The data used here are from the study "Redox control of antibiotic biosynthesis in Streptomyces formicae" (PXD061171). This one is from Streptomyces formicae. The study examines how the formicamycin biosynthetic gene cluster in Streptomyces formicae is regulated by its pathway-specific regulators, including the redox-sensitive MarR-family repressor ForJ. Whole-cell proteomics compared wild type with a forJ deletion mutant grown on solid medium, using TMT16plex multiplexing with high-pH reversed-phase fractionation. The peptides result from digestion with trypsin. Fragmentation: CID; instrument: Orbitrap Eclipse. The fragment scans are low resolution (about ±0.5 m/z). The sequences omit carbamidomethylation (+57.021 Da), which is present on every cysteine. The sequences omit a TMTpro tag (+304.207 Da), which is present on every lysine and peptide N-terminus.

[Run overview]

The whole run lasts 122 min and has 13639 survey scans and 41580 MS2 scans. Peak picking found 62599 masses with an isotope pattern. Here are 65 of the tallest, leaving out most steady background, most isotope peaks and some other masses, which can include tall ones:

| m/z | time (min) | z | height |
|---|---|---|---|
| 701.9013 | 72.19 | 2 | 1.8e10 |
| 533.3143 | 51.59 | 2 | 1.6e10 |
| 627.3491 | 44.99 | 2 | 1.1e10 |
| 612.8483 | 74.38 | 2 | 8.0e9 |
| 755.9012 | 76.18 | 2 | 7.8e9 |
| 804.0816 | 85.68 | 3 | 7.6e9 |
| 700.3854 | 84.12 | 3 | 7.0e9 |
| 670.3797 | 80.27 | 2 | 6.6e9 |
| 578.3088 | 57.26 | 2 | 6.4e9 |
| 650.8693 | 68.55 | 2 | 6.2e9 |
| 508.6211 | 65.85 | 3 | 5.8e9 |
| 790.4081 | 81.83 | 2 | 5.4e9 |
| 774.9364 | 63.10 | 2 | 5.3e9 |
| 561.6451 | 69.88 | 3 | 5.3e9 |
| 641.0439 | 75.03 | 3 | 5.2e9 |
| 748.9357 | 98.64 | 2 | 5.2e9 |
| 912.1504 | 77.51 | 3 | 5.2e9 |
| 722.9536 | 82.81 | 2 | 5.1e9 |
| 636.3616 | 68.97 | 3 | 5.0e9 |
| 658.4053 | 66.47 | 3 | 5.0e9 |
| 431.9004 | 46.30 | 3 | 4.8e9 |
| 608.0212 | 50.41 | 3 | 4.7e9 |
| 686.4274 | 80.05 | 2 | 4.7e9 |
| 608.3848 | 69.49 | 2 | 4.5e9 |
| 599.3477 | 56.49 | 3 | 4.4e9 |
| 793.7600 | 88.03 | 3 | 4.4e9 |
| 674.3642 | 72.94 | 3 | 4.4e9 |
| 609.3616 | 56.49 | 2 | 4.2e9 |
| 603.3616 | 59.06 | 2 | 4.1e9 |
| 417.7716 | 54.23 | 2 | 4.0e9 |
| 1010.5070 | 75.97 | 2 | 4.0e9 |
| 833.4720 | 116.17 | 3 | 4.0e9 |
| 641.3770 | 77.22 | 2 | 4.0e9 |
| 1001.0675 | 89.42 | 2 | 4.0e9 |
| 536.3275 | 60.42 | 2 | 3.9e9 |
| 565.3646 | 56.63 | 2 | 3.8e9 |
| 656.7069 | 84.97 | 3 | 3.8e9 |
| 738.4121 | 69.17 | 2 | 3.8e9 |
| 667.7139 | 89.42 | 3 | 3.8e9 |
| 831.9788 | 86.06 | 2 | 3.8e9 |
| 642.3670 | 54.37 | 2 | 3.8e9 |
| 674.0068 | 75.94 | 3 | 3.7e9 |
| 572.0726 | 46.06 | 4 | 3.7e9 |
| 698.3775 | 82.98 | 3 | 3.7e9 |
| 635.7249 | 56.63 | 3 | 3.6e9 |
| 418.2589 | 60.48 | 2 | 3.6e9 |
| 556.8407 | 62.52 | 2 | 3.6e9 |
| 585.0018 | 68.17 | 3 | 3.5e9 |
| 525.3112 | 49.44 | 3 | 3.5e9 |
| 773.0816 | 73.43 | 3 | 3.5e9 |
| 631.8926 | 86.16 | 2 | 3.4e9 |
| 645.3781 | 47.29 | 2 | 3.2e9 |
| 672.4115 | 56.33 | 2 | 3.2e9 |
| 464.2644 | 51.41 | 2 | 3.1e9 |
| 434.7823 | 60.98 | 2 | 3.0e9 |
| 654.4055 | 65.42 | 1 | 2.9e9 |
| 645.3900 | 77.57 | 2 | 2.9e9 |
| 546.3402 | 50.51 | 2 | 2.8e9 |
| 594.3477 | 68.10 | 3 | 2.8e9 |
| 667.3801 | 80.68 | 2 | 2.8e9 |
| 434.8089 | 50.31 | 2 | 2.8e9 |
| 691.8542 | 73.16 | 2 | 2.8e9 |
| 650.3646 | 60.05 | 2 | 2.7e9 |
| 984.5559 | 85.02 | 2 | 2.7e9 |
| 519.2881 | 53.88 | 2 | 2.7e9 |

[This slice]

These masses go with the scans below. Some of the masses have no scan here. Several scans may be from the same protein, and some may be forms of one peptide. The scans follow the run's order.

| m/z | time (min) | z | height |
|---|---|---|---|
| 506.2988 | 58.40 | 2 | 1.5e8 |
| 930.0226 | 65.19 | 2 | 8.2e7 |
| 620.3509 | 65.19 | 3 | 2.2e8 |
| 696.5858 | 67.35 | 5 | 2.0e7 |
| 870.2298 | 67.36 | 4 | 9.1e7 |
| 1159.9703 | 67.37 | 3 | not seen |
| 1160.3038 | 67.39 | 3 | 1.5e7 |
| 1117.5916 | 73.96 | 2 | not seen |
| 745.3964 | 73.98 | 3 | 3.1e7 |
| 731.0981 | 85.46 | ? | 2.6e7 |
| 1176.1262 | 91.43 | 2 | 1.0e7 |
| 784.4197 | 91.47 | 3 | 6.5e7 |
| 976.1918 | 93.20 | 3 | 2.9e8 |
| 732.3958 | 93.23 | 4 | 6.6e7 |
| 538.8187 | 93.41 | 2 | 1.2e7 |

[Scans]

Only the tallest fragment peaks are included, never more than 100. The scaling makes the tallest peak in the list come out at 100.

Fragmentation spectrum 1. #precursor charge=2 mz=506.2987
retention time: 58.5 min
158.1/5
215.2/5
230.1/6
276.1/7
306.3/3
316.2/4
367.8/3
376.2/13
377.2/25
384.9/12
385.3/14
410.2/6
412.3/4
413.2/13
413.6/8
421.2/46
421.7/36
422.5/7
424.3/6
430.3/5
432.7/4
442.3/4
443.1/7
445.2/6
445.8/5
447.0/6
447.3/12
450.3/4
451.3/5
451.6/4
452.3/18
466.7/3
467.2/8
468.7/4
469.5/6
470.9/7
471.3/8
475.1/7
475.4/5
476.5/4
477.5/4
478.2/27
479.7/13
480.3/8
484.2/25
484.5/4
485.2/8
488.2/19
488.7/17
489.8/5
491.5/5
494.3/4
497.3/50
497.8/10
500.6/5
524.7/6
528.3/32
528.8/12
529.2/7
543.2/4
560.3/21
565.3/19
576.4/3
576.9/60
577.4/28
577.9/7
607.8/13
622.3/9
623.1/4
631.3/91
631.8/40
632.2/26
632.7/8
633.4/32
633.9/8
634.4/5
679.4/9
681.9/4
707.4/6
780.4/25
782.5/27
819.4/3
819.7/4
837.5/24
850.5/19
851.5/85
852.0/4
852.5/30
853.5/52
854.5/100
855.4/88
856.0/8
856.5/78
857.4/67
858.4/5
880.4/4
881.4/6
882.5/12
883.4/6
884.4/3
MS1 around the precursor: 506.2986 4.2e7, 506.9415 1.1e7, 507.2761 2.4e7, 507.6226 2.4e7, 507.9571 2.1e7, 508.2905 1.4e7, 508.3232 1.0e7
Assignments: y1-NH3 158.1, y3-NH3 316.2, a1 424.3, y5 447.3, b1 452.3, precursor-H2O²⁺ 497.3, y6 560.3, b2 565.3, b3 622.3, b4 679.4, b5 780.4, b6-H2O 819.4, b6 837.5
Best hit: FLGGTGR, probability 90%
From: 1D-myo-inositol 2-acetamido-2-deoxy-alpha-D-glucopyranoside deacetylase (mshB, A0A291QEW4)

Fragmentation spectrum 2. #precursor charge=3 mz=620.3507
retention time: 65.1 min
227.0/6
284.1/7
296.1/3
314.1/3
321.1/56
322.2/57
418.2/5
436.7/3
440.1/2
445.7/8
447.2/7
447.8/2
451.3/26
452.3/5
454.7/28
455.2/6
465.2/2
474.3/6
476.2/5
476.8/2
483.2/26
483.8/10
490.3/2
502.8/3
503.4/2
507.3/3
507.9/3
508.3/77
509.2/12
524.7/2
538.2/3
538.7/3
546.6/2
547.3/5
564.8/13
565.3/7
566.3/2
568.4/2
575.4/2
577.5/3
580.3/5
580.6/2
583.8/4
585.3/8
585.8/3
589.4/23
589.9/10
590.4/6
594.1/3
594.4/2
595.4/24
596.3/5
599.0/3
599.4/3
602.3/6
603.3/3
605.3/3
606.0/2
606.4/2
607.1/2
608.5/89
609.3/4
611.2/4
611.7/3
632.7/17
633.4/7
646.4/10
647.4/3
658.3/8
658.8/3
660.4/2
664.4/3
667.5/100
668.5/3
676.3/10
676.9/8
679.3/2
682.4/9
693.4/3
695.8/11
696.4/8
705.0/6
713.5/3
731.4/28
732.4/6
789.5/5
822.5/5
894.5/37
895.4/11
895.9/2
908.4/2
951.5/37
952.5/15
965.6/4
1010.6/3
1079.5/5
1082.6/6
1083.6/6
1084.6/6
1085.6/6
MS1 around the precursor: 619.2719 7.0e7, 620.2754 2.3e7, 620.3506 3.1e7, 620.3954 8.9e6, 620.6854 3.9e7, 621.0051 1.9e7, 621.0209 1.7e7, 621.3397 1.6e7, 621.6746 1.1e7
Assignments: y1 451.3, y1 iso1 452.3, y6²⁺ 454.7, y7²⁺ 483.2, y2 508.3, y2 iso1 509.2, y8²⁺ 564.8, b8²⁺ 589.4, y3 595.4, y3 iso1 596.3, b9²⁺ 632.7, y4-H2O 664.4, b10-H2O²⁺ 667.5, b10²⁺ 676.3, y4 682.4, b11-H2O²⁺ 695.8, b4-H2O 713.5, b4 731.4, b4 iso1 732.4, b5 894.5, b5 iso1 895.4, b6 951.5, b6 iso1 952.5, y7 965.6
Best hit: VVEVYGPESSGK, probability 99%
From: Protein RecA (recA, A0A291QH82)

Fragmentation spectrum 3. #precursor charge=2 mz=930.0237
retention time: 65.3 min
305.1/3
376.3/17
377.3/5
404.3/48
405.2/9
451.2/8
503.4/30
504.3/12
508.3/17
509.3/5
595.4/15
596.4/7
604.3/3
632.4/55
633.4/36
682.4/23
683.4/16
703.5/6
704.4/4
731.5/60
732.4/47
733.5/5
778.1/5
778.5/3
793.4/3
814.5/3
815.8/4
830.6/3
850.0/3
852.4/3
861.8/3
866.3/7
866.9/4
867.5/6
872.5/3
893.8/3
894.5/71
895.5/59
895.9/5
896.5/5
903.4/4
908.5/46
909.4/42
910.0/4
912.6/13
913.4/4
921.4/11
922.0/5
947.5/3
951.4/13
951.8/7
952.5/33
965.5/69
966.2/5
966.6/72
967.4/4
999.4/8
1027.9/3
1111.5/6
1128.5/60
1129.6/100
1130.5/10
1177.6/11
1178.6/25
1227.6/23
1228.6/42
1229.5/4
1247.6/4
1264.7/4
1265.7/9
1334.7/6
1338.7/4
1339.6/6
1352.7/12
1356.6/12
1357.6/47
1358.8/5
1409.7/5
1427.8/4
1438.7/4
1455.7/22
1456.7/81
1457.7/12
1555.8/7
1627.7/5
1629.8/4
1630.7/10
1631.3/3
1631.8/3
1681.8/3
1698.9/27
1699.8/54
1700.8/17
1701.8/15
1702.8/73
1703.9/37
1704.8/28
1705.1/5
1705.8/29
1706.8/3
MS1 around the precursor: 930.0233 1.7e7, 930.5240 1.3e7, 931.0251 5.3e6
The same neutral mass as scan 2, at another charge and at about the same time. Recurring here: scan 2's b4, b5, b6, y1, y2, y3, y4 and y7.
Assignments: a1 376.3, b1 404.3, b1 iso1 405.2, y1 451.2, b2 503.4, b2 iso1 504.3, y2 508.3, y2 iso1 509.3, y3 595.4, y3 iso1 596.4, a3 604.3, b3 632.4, y4 682.4, a4 703.5, b4 731.5, y5-H2O 793.4, b5 894.5, y6 908.5, y7-H2O 947.5, b6 951.4, y7 965.5, y8-NH3 1111.5, y8 1128.5, b8 1177.6, y9 1227.6, b9 1264.7, y10-H2O 1338.7, y10-NH3 1339.6, y10 1356.6, y11-NH3 1438.7, y11 1455.7
Best hit: VVEVYGPESSGK, probability 99%
From: Protein RecA (recA, A0A291QH82)

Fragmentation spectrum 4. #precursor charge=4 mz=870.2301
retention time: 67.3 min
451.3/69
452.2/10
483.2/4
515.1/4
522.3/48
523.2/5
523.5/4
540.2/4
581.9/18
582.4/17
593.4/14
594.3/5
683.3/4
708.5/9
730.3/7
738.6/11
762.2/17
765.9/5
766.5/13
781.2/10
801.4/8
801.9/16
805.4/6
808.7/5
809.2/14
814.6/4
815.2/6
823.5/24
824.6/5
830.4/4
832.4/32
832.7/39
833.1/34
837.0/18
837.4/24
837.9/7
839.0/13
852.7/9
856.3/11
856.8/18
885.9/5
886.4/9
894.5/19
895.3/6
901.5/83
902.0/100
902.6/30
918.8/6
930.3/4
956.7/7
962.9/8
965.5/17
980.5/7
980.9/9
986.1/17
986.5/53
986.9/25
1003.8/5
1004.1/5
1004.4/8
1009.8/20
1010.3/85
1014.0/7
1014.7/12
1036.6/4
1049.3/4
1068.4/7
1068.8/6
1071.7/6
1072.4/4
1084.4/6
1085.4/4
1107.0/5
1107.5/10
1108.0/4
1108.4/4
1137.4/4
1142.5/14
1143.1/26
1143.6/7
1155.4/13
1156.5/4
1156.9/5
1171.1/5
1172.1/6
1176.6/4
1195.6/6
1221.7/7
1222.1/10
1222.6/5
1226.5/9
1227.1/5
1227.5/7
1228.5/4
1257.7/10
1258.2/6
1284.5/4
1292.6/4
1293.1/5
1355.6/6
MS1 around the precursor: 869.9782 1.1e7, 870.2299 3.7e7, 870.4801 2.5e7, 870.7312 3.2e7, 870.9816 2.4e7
Assignments: y1 451.3, y1 iso1 452.2, y2 522.3, y2 iso1 523.2, b6²⁺ 581.9, y3 593.4, y3 iso1 594.3, y4 708.5, y14²⁺ 762.2, b11²⁺ 801.9, y5-H2O 805.4, y5 823.5, y5 iso1 824.6, b12²⁺ 837.0, y16²⁺ 839.0, y6 894.5, y6 iso1 895.3, b13²⁺ 902.0, y7 965.5, y20²⁺ 1010.3, y8 1036.6, b18²⁺ 1107.5, b19²⁺ 1143.1, y10-H2O 1176.6, b21²⁺ 1222.1, b22²⁺ 1257.7
Best hit: LGVGVKPEAAAAEPGADAAGTAAADDAAK, probability 99%
From: Protein RecA (recA, A0A291QH82)

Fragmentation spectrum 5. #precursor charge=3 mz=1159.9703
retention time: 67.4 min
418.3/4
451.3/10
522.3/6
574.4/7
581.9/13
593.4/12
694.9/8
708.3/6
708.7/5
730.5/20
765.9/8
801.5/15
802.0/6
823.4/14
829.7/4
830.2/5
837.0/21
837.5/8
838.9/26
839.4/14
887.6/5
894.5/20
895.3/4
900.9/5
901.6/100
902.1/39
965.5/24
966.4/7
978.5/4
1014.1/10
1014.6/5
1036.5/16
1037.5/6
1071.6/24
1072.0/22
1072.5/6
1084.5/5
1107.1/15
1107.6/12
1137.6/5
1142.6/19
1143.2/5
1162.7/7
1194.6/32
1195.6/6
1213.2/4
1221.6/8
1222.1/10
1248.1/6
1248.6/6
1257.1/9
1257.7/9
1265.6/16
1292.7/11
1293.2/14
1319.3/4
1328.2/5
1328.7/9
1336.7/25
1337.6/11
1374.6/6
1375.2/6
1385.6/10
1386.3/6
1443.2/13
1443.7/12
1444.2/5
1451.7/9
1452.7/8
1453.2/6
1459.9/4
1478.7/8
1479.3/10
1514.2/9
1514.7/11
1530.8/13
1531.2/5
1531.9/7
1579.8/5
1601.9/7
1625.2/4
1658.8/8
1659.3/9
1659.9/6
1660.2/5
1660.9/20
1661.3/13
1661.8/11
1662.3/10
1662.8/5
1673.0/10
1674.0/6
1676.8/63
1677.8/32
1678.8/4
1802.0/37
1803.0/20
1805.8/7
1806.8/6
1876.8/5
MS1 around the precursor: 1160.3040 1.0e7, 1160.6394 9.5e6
Same neutral mass as scan 4, at another charge and at about the same time. The peaks in common include that scan's y2, y3, y4, y5, y6, y7, y8 and y16²⁺.
Assignments: b1 418.3, y1 451.3, y2 522.3, b3 574.4, b6²⁺ 581.9, y3 593.4, b8²⁺ 694.9, y4 708.3, b9²⁺ or b5 730.5, b10²⁺ 765.9, b11²⁺ 801.5, y5 823.4, b12²⁺ 837.0, y16²⁺ 838.9, y6 894.5, y6 iso1 895.3, b13²⁺ 901.6, y7 965.5, y7 iso1 966.4, b15²⁺ 978.5, b16²⁺ 1014.1, y8 1036.5, y8 iso1 1037.5, b17²⁺ 1071.6, b18²⁺ 1107.1, y9 1137.6, b19²⁺ 1142.6, b6 1162.7, y10 1194.6, y10 iso1 1195.6, b21²⁺ 1222.1, b22-H2O²⁺ 1248.1, b22²⁺ 1257.1, y11 1265.6, b23²⁺ 1293.2, b24-H2O²⁺ 1319.3, b24²⁺ 1328.7, y12 1336.7, y12 iso1 1337.6, y24²⁺ 1374.6, b25²⁺ 1385.6, b26²⁺ 1443.2, y13 1451.7, y26²⁺ 1453.2, b9 1459.9, b27²⁺ 1479.3, b28²⁺ 1514.7, y28²⁺ or b10 1530.8, y15 1579.8, b11 1601.9, y16-H2O 1658.8, b12 1673.0, b12 iso1 1674.0, y16 1676.8, y16 iso1 1677.8, b13 1802.0, b13 iso1 1803.0, y17 1805.8, y17 iso1 1806.8, y18 1876.8
Best hit: LGVGVKPEAAAAEPGADAAGTAAADDAAK, probability 99%
From: Protein RecA (recA, A0A291QH82)

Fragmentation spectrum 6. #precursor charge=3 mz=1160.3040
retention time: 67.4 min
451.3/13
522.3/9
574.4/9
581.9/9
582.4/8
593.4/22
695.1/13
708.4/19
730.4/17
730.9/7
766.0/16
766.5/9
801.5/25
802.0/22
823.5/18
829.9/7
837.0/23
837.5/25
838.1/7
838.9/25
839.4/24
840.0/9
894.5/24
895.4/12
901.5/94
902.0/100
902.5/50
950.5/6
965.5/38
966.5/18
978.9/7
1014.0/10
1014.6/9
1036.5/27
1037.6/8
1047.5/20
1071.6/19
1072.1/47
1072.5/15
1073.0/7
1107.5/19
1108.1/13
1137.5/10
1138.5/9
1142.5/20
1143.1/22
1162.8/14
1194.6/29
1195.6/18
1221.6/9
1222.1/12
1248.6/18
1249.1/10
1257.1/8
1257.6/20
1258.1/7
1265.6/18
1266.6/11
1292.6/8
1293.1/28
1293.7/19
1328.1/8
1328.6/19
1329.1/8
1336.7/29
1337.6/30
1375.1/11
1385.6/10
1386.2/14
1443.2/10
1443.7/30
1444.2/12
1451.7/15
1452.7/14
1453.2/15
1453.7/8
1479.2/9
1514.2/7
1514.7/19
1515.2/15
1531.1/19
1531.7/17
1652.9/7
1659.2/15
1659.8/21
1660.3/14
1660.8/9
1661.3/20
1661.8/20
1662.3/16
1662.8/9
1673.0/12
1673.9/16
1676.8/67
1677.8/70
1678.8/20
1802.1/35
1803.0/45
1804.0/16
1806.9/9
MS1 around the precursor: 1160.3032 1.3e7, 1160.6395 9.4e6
Assignments: y1 451.3, y2 522.3, b3 574.4, b6²⁺ 581.9, y3 593.4, b8²⁺ 695.1, y4 708.4, b5 730.4, b9²⁺ 730.9, b10²⁺ 766.0, b11²⁺ 801.5, y5 823.5, y16-H2O²⁺ 829.9, b12²⁺ 837.0, y16²⁺ 838.9, y6 894.5, y6 iso1 895.4, b13²⁺ 902.0, b14²⁺ 950.5, y7 965.5, y7 iso1 966.5, b15²⁺ 978.9, b16²⁺ 1014.0, y8 1036.5, y8 iso1 1037.6, b17²⁺ 1072.1, y9 1137.5, y9 iso1 1138.5, b19²⁺ 1142.5, b6 1162.8, y10 1194.6, y10 iso1 1195.6, b22²⁺ 1257.6, y11 1265.6, y11 iso1 1266.6, b23²⁺ 1292.6, b24²⁺ 1328.1, y12 1336.7, y12 iso1 1337.6, b25²⁺ 1385.6, b26²⁺ 1443.7, y13 1451.7, b28²⁺ 1514.2, y16-NH3 1659.8, b12 1673.0, y16 1676.8, y16 iso1 1677.8, b13 1802.1, b13 iso1 1803.0
Best hit: LGVGVKPEAAAAEPGADAAGTAAADDAAK as its M+1 isotope, probability 99%
From: Protein RecA (recA, A0A291QH82)

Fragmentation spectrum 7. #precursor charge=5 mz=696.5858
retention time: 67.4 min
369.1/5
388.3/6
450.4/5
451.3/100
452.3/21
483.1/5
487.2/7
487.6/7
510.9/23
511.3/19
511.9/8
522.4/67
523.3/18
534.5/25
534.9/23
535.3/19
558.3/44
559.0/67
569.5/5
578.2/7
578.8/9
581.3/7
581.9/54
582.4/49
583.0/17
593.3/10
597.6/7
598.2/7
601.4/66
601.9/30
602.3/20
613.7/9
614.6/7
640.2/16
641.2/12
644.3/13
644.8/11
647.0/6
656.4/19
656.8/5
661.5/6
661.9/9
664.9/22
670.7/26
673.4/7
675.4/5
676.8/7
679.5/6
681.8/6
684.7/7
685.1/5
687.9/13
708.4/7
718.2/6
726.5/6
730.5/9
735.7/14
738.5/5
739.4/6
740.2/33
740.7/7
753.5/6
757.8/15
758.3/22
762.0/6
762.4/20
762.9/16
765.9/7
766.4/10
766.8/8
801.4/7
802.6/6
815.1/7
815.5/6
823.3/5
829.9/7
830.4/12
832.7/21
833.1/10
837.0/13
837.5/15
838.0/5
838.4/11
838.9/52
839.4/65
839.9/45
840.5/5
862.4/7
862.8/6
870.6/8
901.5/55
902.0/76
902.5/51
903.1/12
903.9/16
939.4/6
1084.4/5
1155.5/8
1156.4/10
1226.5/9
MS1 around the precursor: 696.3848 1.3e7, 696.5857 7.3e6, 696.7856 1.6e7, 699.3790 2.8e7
Assignments: y1 451.3, y1 iso1 452.3, y2 522.4, y2 iso1 523.3, b6²⁺ 581.9, y3 593.3, y4 708.4, b5 730.5, y14²⁺ 762.4, b12²⁺ 837.0, y16²⁺ 839.4, b13²⁺ 902.0, y17²⁺ 903.9
Best hit: LGVGVKPEAAAAEPGADAAGTAAADDAAK as its M+1 isotope, probability 99%
From: Protein RecA (recA, A0A291QH82)

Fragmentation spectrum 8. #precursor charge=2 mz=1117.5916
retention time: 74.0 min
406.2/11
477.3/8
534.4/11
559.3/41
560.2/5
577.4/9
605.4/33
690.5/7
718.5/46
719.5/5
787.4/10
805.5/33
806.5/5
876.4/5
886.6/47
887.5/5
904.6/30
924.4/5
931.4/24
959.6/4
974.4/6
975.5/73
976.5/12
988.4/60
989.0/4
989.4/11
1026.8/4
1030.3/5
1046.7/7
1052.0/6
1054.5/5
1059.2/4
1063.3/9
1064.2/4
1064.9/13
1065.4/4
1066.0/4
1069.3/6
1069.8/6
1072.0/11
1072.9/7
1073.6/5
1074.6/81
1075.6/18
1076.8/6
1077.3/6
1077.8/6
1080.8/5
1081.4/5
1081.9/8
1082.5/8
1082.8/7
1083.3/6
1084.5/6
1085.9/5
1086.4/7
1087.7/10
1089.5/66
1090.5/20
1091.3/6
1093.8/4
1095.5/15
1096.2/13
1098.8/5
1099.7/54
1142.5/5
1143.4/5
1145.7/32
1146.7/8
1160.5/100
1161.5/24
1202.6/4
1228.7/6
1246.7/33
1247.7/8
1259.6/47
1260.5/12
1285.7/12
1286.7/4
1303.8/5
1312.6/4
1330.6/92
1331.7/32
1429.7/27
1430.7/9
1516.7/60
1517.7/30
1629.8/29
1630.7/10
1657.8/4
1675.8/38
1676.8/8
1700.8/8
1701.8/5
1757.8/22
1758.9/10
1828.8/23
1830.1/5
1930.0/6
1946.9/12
Assignments: b1 406.2, b2 477.3, b3 534.4, y5 559.3, y5 iso1 560.2, a4 577.4, b4 605.4, a5 690.5, b5 718.5, b5 iso1 719.5, b6-H2O 787.4, b6 805.5, b6 iso1 806.5, b7-H2O 886.6, b7 904.6, y8 931.4, b8 975.5, b8 iso1 976.5, y9 988.4, a9 1046.7, b9 1074.6, b9 iso1 1075.6, y10 1089.5, y10 iso1 1090.5, y11-H2O 1142.5, b10 1145.7, b10 iso1 1146.7, y11 1160.5, y11 iso1 1161.5, b11-H2O 1228.7, b11 1246.7, b11 iso1 1247.7, y12 1259.6, y12 iso1 1260.5, b12-H2O 1285.7, b12 1303.8, y13-H2O 1312.6, y13 1330.6, y13 iso1 1331.7, y14 1429.7, y14 iso1 1430.7, y15 1516.7, y15 iso1 1517.7, y16 1629.8, y16 iso1 1630.7, b15-H2O 1657.8, b15 1675.8, b15 iso1 1676.8, y17 1700.8, y17 iso1 1701.8, y18 1757.8, y18 iso1 1758.9, y19 1828.8, b18 1946.9
Best hit: TAGALSVAVATGPCDAAELR, probability 99%
From: N-formylglutamate deformylase (KY5_3630c, A0A291QAR8)

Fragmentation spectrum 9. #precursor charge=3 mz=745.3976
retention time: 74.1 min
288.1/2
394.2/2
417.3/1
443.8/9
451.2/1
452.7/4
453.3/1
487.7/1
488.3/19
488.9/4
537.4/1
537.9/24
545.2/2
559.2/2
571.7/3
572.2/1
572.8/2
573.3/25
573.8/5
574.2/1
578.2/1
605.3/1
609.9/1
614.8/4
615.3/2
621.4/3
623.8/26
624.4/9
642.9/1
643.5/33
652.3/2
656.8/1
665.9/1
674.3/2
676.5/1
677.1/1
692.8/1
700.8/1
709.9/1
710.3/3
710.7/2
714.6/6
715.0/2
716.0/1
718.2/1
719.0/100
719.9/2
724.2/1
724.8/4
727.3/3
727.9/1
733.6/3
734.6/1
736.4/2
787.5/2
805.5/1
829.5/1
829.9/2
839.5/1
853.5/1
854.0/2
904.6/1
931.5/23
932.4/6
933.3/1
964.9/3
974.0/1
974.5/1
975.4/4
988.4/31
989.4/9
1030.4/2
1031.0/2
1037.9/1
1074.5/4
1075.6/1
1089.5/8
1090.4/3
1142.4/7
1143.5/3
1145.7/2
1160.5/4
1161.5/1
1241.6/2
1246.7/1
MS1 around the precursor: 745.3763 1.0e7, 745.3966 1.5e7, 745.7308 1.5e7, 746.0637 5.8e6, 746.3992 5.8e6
The same neutral mass as scan 8, at another charge and at about the same time. The peaks in common include scan 8's b8, b9, b10, y8, y9, y10 and y11.
Assignments: y4 488.3, b9²⁺ 537.9, y10²⁺ 545.2, y11-H2O²⁺ 571.7, b10²⁺ 573.3, b11-H2O²⁺ 614.8, y12-H2O²⁺ 621.4, b11²⁺ 623.8, b12-H2O²⁺ 643.5, b6-H2O 787.5, y8 931.5, y8 iso1 932.4, b18-H2O²⁺ 964.9, b8 975.4, y9 988.4, y9 iso1 989.4, b19²⁺ 1030.4, b9 1074.5, b9 iso1 1075.6, y10 1089.5, y10 iso1 1090.4, y11-H2O 1142.4, y11-H2O iso1 1143.5, b10 1145.7, y11 1160.5, y11 iso1 1161.5, y12-H2O 1241.6
Best hit: TAGALSVAVATGPCDAAELR, probability 99%
From: N-formylglutamate deformylase (KY5_3630c, A0A291QAR8)

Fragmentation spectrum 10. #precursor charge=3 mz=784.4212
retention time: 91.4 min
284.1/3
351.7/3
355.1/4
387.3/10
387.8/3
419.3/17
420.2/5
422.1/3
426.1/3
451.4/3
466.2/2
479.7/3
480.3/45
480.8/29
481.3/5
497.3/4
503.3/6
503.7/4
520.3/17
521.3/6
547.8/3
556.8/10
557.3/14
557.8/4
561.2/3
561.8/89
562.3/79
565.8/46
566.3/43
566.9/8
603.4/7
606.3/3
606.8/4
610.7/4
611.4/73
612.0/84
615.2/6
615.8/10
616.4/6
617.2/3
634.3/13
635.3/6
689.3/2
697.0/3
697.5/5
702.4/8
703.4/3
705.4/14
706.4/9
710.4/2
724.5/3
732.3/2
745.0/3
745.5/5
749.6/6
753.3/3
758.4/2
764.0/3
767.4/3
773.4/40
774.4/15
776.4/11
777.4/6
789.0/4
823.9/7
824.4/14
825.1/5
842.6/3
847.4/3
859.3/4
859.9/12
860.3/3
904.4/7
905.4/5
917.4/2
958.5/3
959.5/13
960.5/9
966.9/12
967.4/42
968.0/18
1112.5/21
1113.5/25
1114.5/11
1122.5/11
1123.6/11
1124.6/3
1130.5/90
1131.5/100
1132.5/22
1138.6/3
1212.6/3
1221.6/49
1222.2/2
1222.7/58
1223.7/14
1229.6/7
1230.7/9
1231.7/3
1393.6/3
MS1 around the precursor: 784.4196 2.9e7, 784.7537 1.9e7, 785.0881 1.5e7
Assignments: b6²⁺ 387.3, y3 or b2 419.3, b7²⁺ 480.3, y4-NH3 503.3, y4 520.3, y4 iso1 521.3, y11-H2O²⁺ 556.8, y11²⁺ 565.8, b4 603.4, y12²⁺ 615.8, y5 634.3, y5 iso1 635.3, y13²⁺ 697.0, b5 702.4, b5 iso1 703.4, y6 705.4, b11²⁺ 724.5, a6 745.5, y7-H2O 758.4, b6 773.4, b6 iso1 774.4, y7 776.4, y7 iso1 777.4, b14²⁺ 824.4, y8 847.4, b15²⁺ 859.9, y9 904.4, b7 959.5, b7 iso1 960.5, y18²⁺ or b17²⁺ 966.9, y11-H2O 1112.5, y11-NH3 1113.5, y11-NH3 iso1 1114.5, b8 1122.5, y11 1130.5, b9 1221.6, y12 1229.6
Best hit: GGAIVAWYVPEGAAANTPFR, probability 99%
From: Probable M18 family aminopeptidase 2 (apeB, A0A291QBS8)

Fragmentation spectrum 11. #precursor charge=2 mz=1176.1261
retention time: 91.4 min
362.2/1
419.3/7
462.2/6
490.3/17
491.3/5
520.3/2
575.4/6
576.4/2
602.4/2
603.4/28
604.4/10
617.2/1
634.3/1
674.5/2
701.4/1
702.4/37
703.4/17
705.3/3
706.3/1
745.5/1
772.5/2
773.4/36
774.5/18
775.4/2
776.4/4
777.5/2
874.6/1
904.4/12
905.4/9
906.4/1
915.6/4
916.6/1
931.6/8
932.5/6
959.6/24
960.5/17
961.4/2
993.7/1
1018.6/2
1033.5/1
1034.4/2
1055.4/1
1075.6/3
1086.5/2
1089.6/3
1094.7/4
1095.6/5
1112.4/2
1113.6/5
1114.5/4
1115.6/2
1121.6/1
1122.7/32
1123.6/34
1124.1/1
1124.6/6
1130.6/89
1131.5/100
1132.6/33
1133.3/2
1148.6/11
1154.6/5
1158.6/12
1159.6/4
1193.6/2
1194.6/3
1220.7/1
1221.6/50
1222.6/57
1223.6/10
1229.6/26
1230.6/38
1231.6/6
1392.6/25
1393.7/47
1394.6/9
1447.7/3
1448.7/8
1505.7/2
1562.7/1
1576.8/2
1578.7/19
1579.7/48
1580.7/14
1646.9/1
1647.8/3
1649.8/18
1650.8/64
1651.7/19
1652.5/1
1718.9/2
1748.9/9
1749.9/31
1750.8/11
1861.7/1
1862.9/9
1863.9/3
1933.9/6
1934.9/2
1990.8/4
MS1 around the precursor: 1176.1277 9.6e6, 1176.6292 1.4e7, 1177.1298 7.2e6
Same neutral mass as scan 10, at another charge and at about the same time. Recurring here: that scan's b8, b9, y4, y6, y7, y9, y11 and y12.
Assignments: b1 362.2, a3 462.2, b3 490.3, b3 iso1 491.3, y4 520.3, a4 575.4, b4 603.4, b4 iso1 604.4, a5 674.5, b5 702.4, b5 iso1 703.4, y6 705.3, y6 iso1 706.3, b6 773.4, b6 iso1 774.5, y7 776.4, y7 iso1 777.5, y9 904.4, a7 or y17²⁺ 931.6, b7 959.6, b7 iso1 960.5, a8 1094.7, y11-NH3 1113.6, y11-NH3 iso1 1114.5, b8 1122.7, y11 1130.6, b9 1221.6, y12 1229.6, y13 1392.6, b11 1447.7, y14 1578.7, b14 1646.9, y15 1649.8, y16 1748.9
Best hit: GGAIVAWYVPEGAAANTPFR, probability 99%
From: Probable M18 family aminopeptidase 2 (apeB, A0A291QBS8)

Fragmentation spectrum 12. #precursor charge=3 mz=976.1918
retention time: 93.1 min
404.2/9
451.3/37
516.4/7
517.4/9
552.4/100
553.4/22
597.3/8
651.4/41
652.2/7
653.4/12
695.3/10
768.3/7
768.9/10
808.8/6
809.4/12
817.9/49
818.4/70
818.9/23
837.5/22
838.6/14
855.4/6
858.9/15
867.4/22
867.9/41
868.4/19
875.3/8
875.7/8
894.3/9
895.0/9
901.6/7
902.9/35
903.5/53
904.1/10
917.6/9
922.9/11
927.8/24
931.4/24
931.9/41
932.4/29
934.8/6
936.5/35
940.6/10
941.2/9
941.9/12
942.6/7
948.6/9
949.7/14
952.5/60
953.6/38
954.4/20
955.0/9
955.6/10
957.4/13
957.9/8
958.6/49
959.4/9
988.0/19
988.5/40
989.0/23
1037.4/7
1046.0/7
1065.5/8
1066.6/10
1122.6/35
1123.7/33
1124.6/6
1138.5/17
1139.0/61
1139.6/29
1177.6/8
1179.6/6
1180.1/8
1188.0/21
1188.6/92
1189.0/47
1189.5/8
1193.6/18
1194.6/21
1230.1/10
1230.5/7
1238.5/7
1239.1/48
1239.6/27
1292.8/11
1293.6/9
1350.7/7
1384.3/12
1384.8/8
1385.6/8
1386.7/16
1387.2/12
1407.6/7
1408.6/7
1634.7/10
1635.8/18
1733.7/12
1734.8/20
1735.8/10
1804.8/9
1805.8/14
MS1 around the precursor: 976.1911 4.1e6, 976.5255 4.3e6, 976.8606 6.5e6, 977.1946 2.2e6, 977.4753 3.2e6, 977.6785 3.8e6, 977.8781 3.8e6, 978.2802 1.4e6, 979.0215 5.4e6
Assignments: b1 404.2, y1 451.3, b2 517.4, y2 552.4, y2 iso1 553.4, y8²⁺ 597.3, y3 651.4, b11-H2O²⁺ 695.3, b12²⁺ 768.3, b13-H2O²⁺ 808.8, b13²⁺ 818.4, y4 837.5, y4 iso1 838.6, b14²⁺ 867.9, y13²⁺ 875.7, b15²⁺ 902.9, b16²⁺ 931.9, b6 932.4, y5 952.5, y5 iso1 953.6, y15²⁺ 955.0, b17²⁺ 988.5, y16-H2O²⁺ 989.0, b18²⁺ 1046.0, y6 1065.5, y7 1122.6, b19²⁺ 1139.0, b9 1177.6, b20²⁺ 1188.6, y8 1193.6, b21²⁺ 1239.1, y9 1292.8, y9 iso1 1293.6, b11 1407.6, b11 iso1 1408.6, b13 1634.7, b14 1733.7, b15 1804.8
Best hit: VLDDQGSGTTEQVVAGIDWVTK, probability 99%
From: Alkaline serine exoprotease A (KY5_6331, A0A291QHZ8)

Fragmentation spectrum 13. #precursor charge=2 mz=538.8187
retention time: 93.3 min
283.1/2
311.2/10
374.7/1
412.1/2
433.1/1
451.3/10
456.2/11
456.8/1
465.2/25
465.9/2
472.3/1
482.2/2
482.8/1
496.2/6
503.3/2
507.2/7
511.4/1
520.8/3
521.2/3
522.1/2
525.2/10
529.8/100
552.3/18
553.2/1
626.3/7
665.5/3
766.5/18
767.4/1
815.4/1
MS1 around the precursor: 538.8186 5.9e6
Assignments: no assignments
Best hit: none found

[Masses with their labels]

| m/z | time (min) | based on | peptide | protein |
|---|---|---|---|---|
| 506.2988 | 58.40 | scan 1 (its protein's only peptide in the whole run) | FLGGTGR | mshB (rests on one peptide) |
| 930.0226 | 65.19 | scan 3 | VVEVYGPESSGK | recA |
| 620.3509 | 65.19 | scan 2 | VVEVYGPESSGK | recA |
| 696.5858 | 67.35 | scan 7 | LGVGVKPEAAAAEPGADAAGTAAADDAAK as its M+1 isotope | recA |
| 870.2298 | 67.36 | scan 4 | LGVGVKPEAAAAEPGADAAGTAAADDAAK | recA |
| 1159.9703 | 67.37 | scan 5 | LGVGVKPEAAAAEPGADAAGTAAADDAAK | recA |
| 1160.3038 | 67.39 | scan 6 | LGVGVKPEAAAAEPGADAAGTAAADDAAK as its M+1 isotope | recA |
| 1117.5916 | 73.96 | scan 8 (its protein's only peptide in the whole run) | TAGALSVAVATGPCDAAELR | N-formylglutamate deformylase (A0A291QAR8) (rests on one peptide) |
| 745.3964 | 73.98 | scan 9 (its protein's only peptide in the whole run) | TAGALSVAVATGPCDAAELR | N-formylglutamate deformylase (A0A291QAR8) (rests on one peptide) |
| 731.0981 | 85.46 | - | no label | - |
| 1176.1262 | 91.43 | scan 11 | GGAIVAWYVPEGAAANTPFR | apeB |
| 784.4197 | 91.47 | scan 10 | GGAIVAWYVPEGAAANTPFR | apeB |
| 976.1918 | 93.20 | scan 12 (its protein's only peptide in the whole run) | VLDDQGSGTTEQVVAGIDWVTK | Alkaline serine exoprotease A (A0A291QHZ8) (rests on one peptide) |
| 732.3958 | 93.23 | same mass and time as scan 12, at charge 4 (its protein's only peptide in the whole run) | VLDDQGSGTTEQVVAGIDWVTK | Alkaline serine exoprotease A (A0A291QHZ8) (rests on one peptide) |
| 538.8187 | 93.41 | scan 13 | no label | - |

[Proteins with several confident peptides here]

- Scans 2, 3, 4, 5, 6 and 7: 2 peptides of Protein RecA (recA, A0A291QH82). These scans cover residues 61-72 and 327-355 of its 374 residues.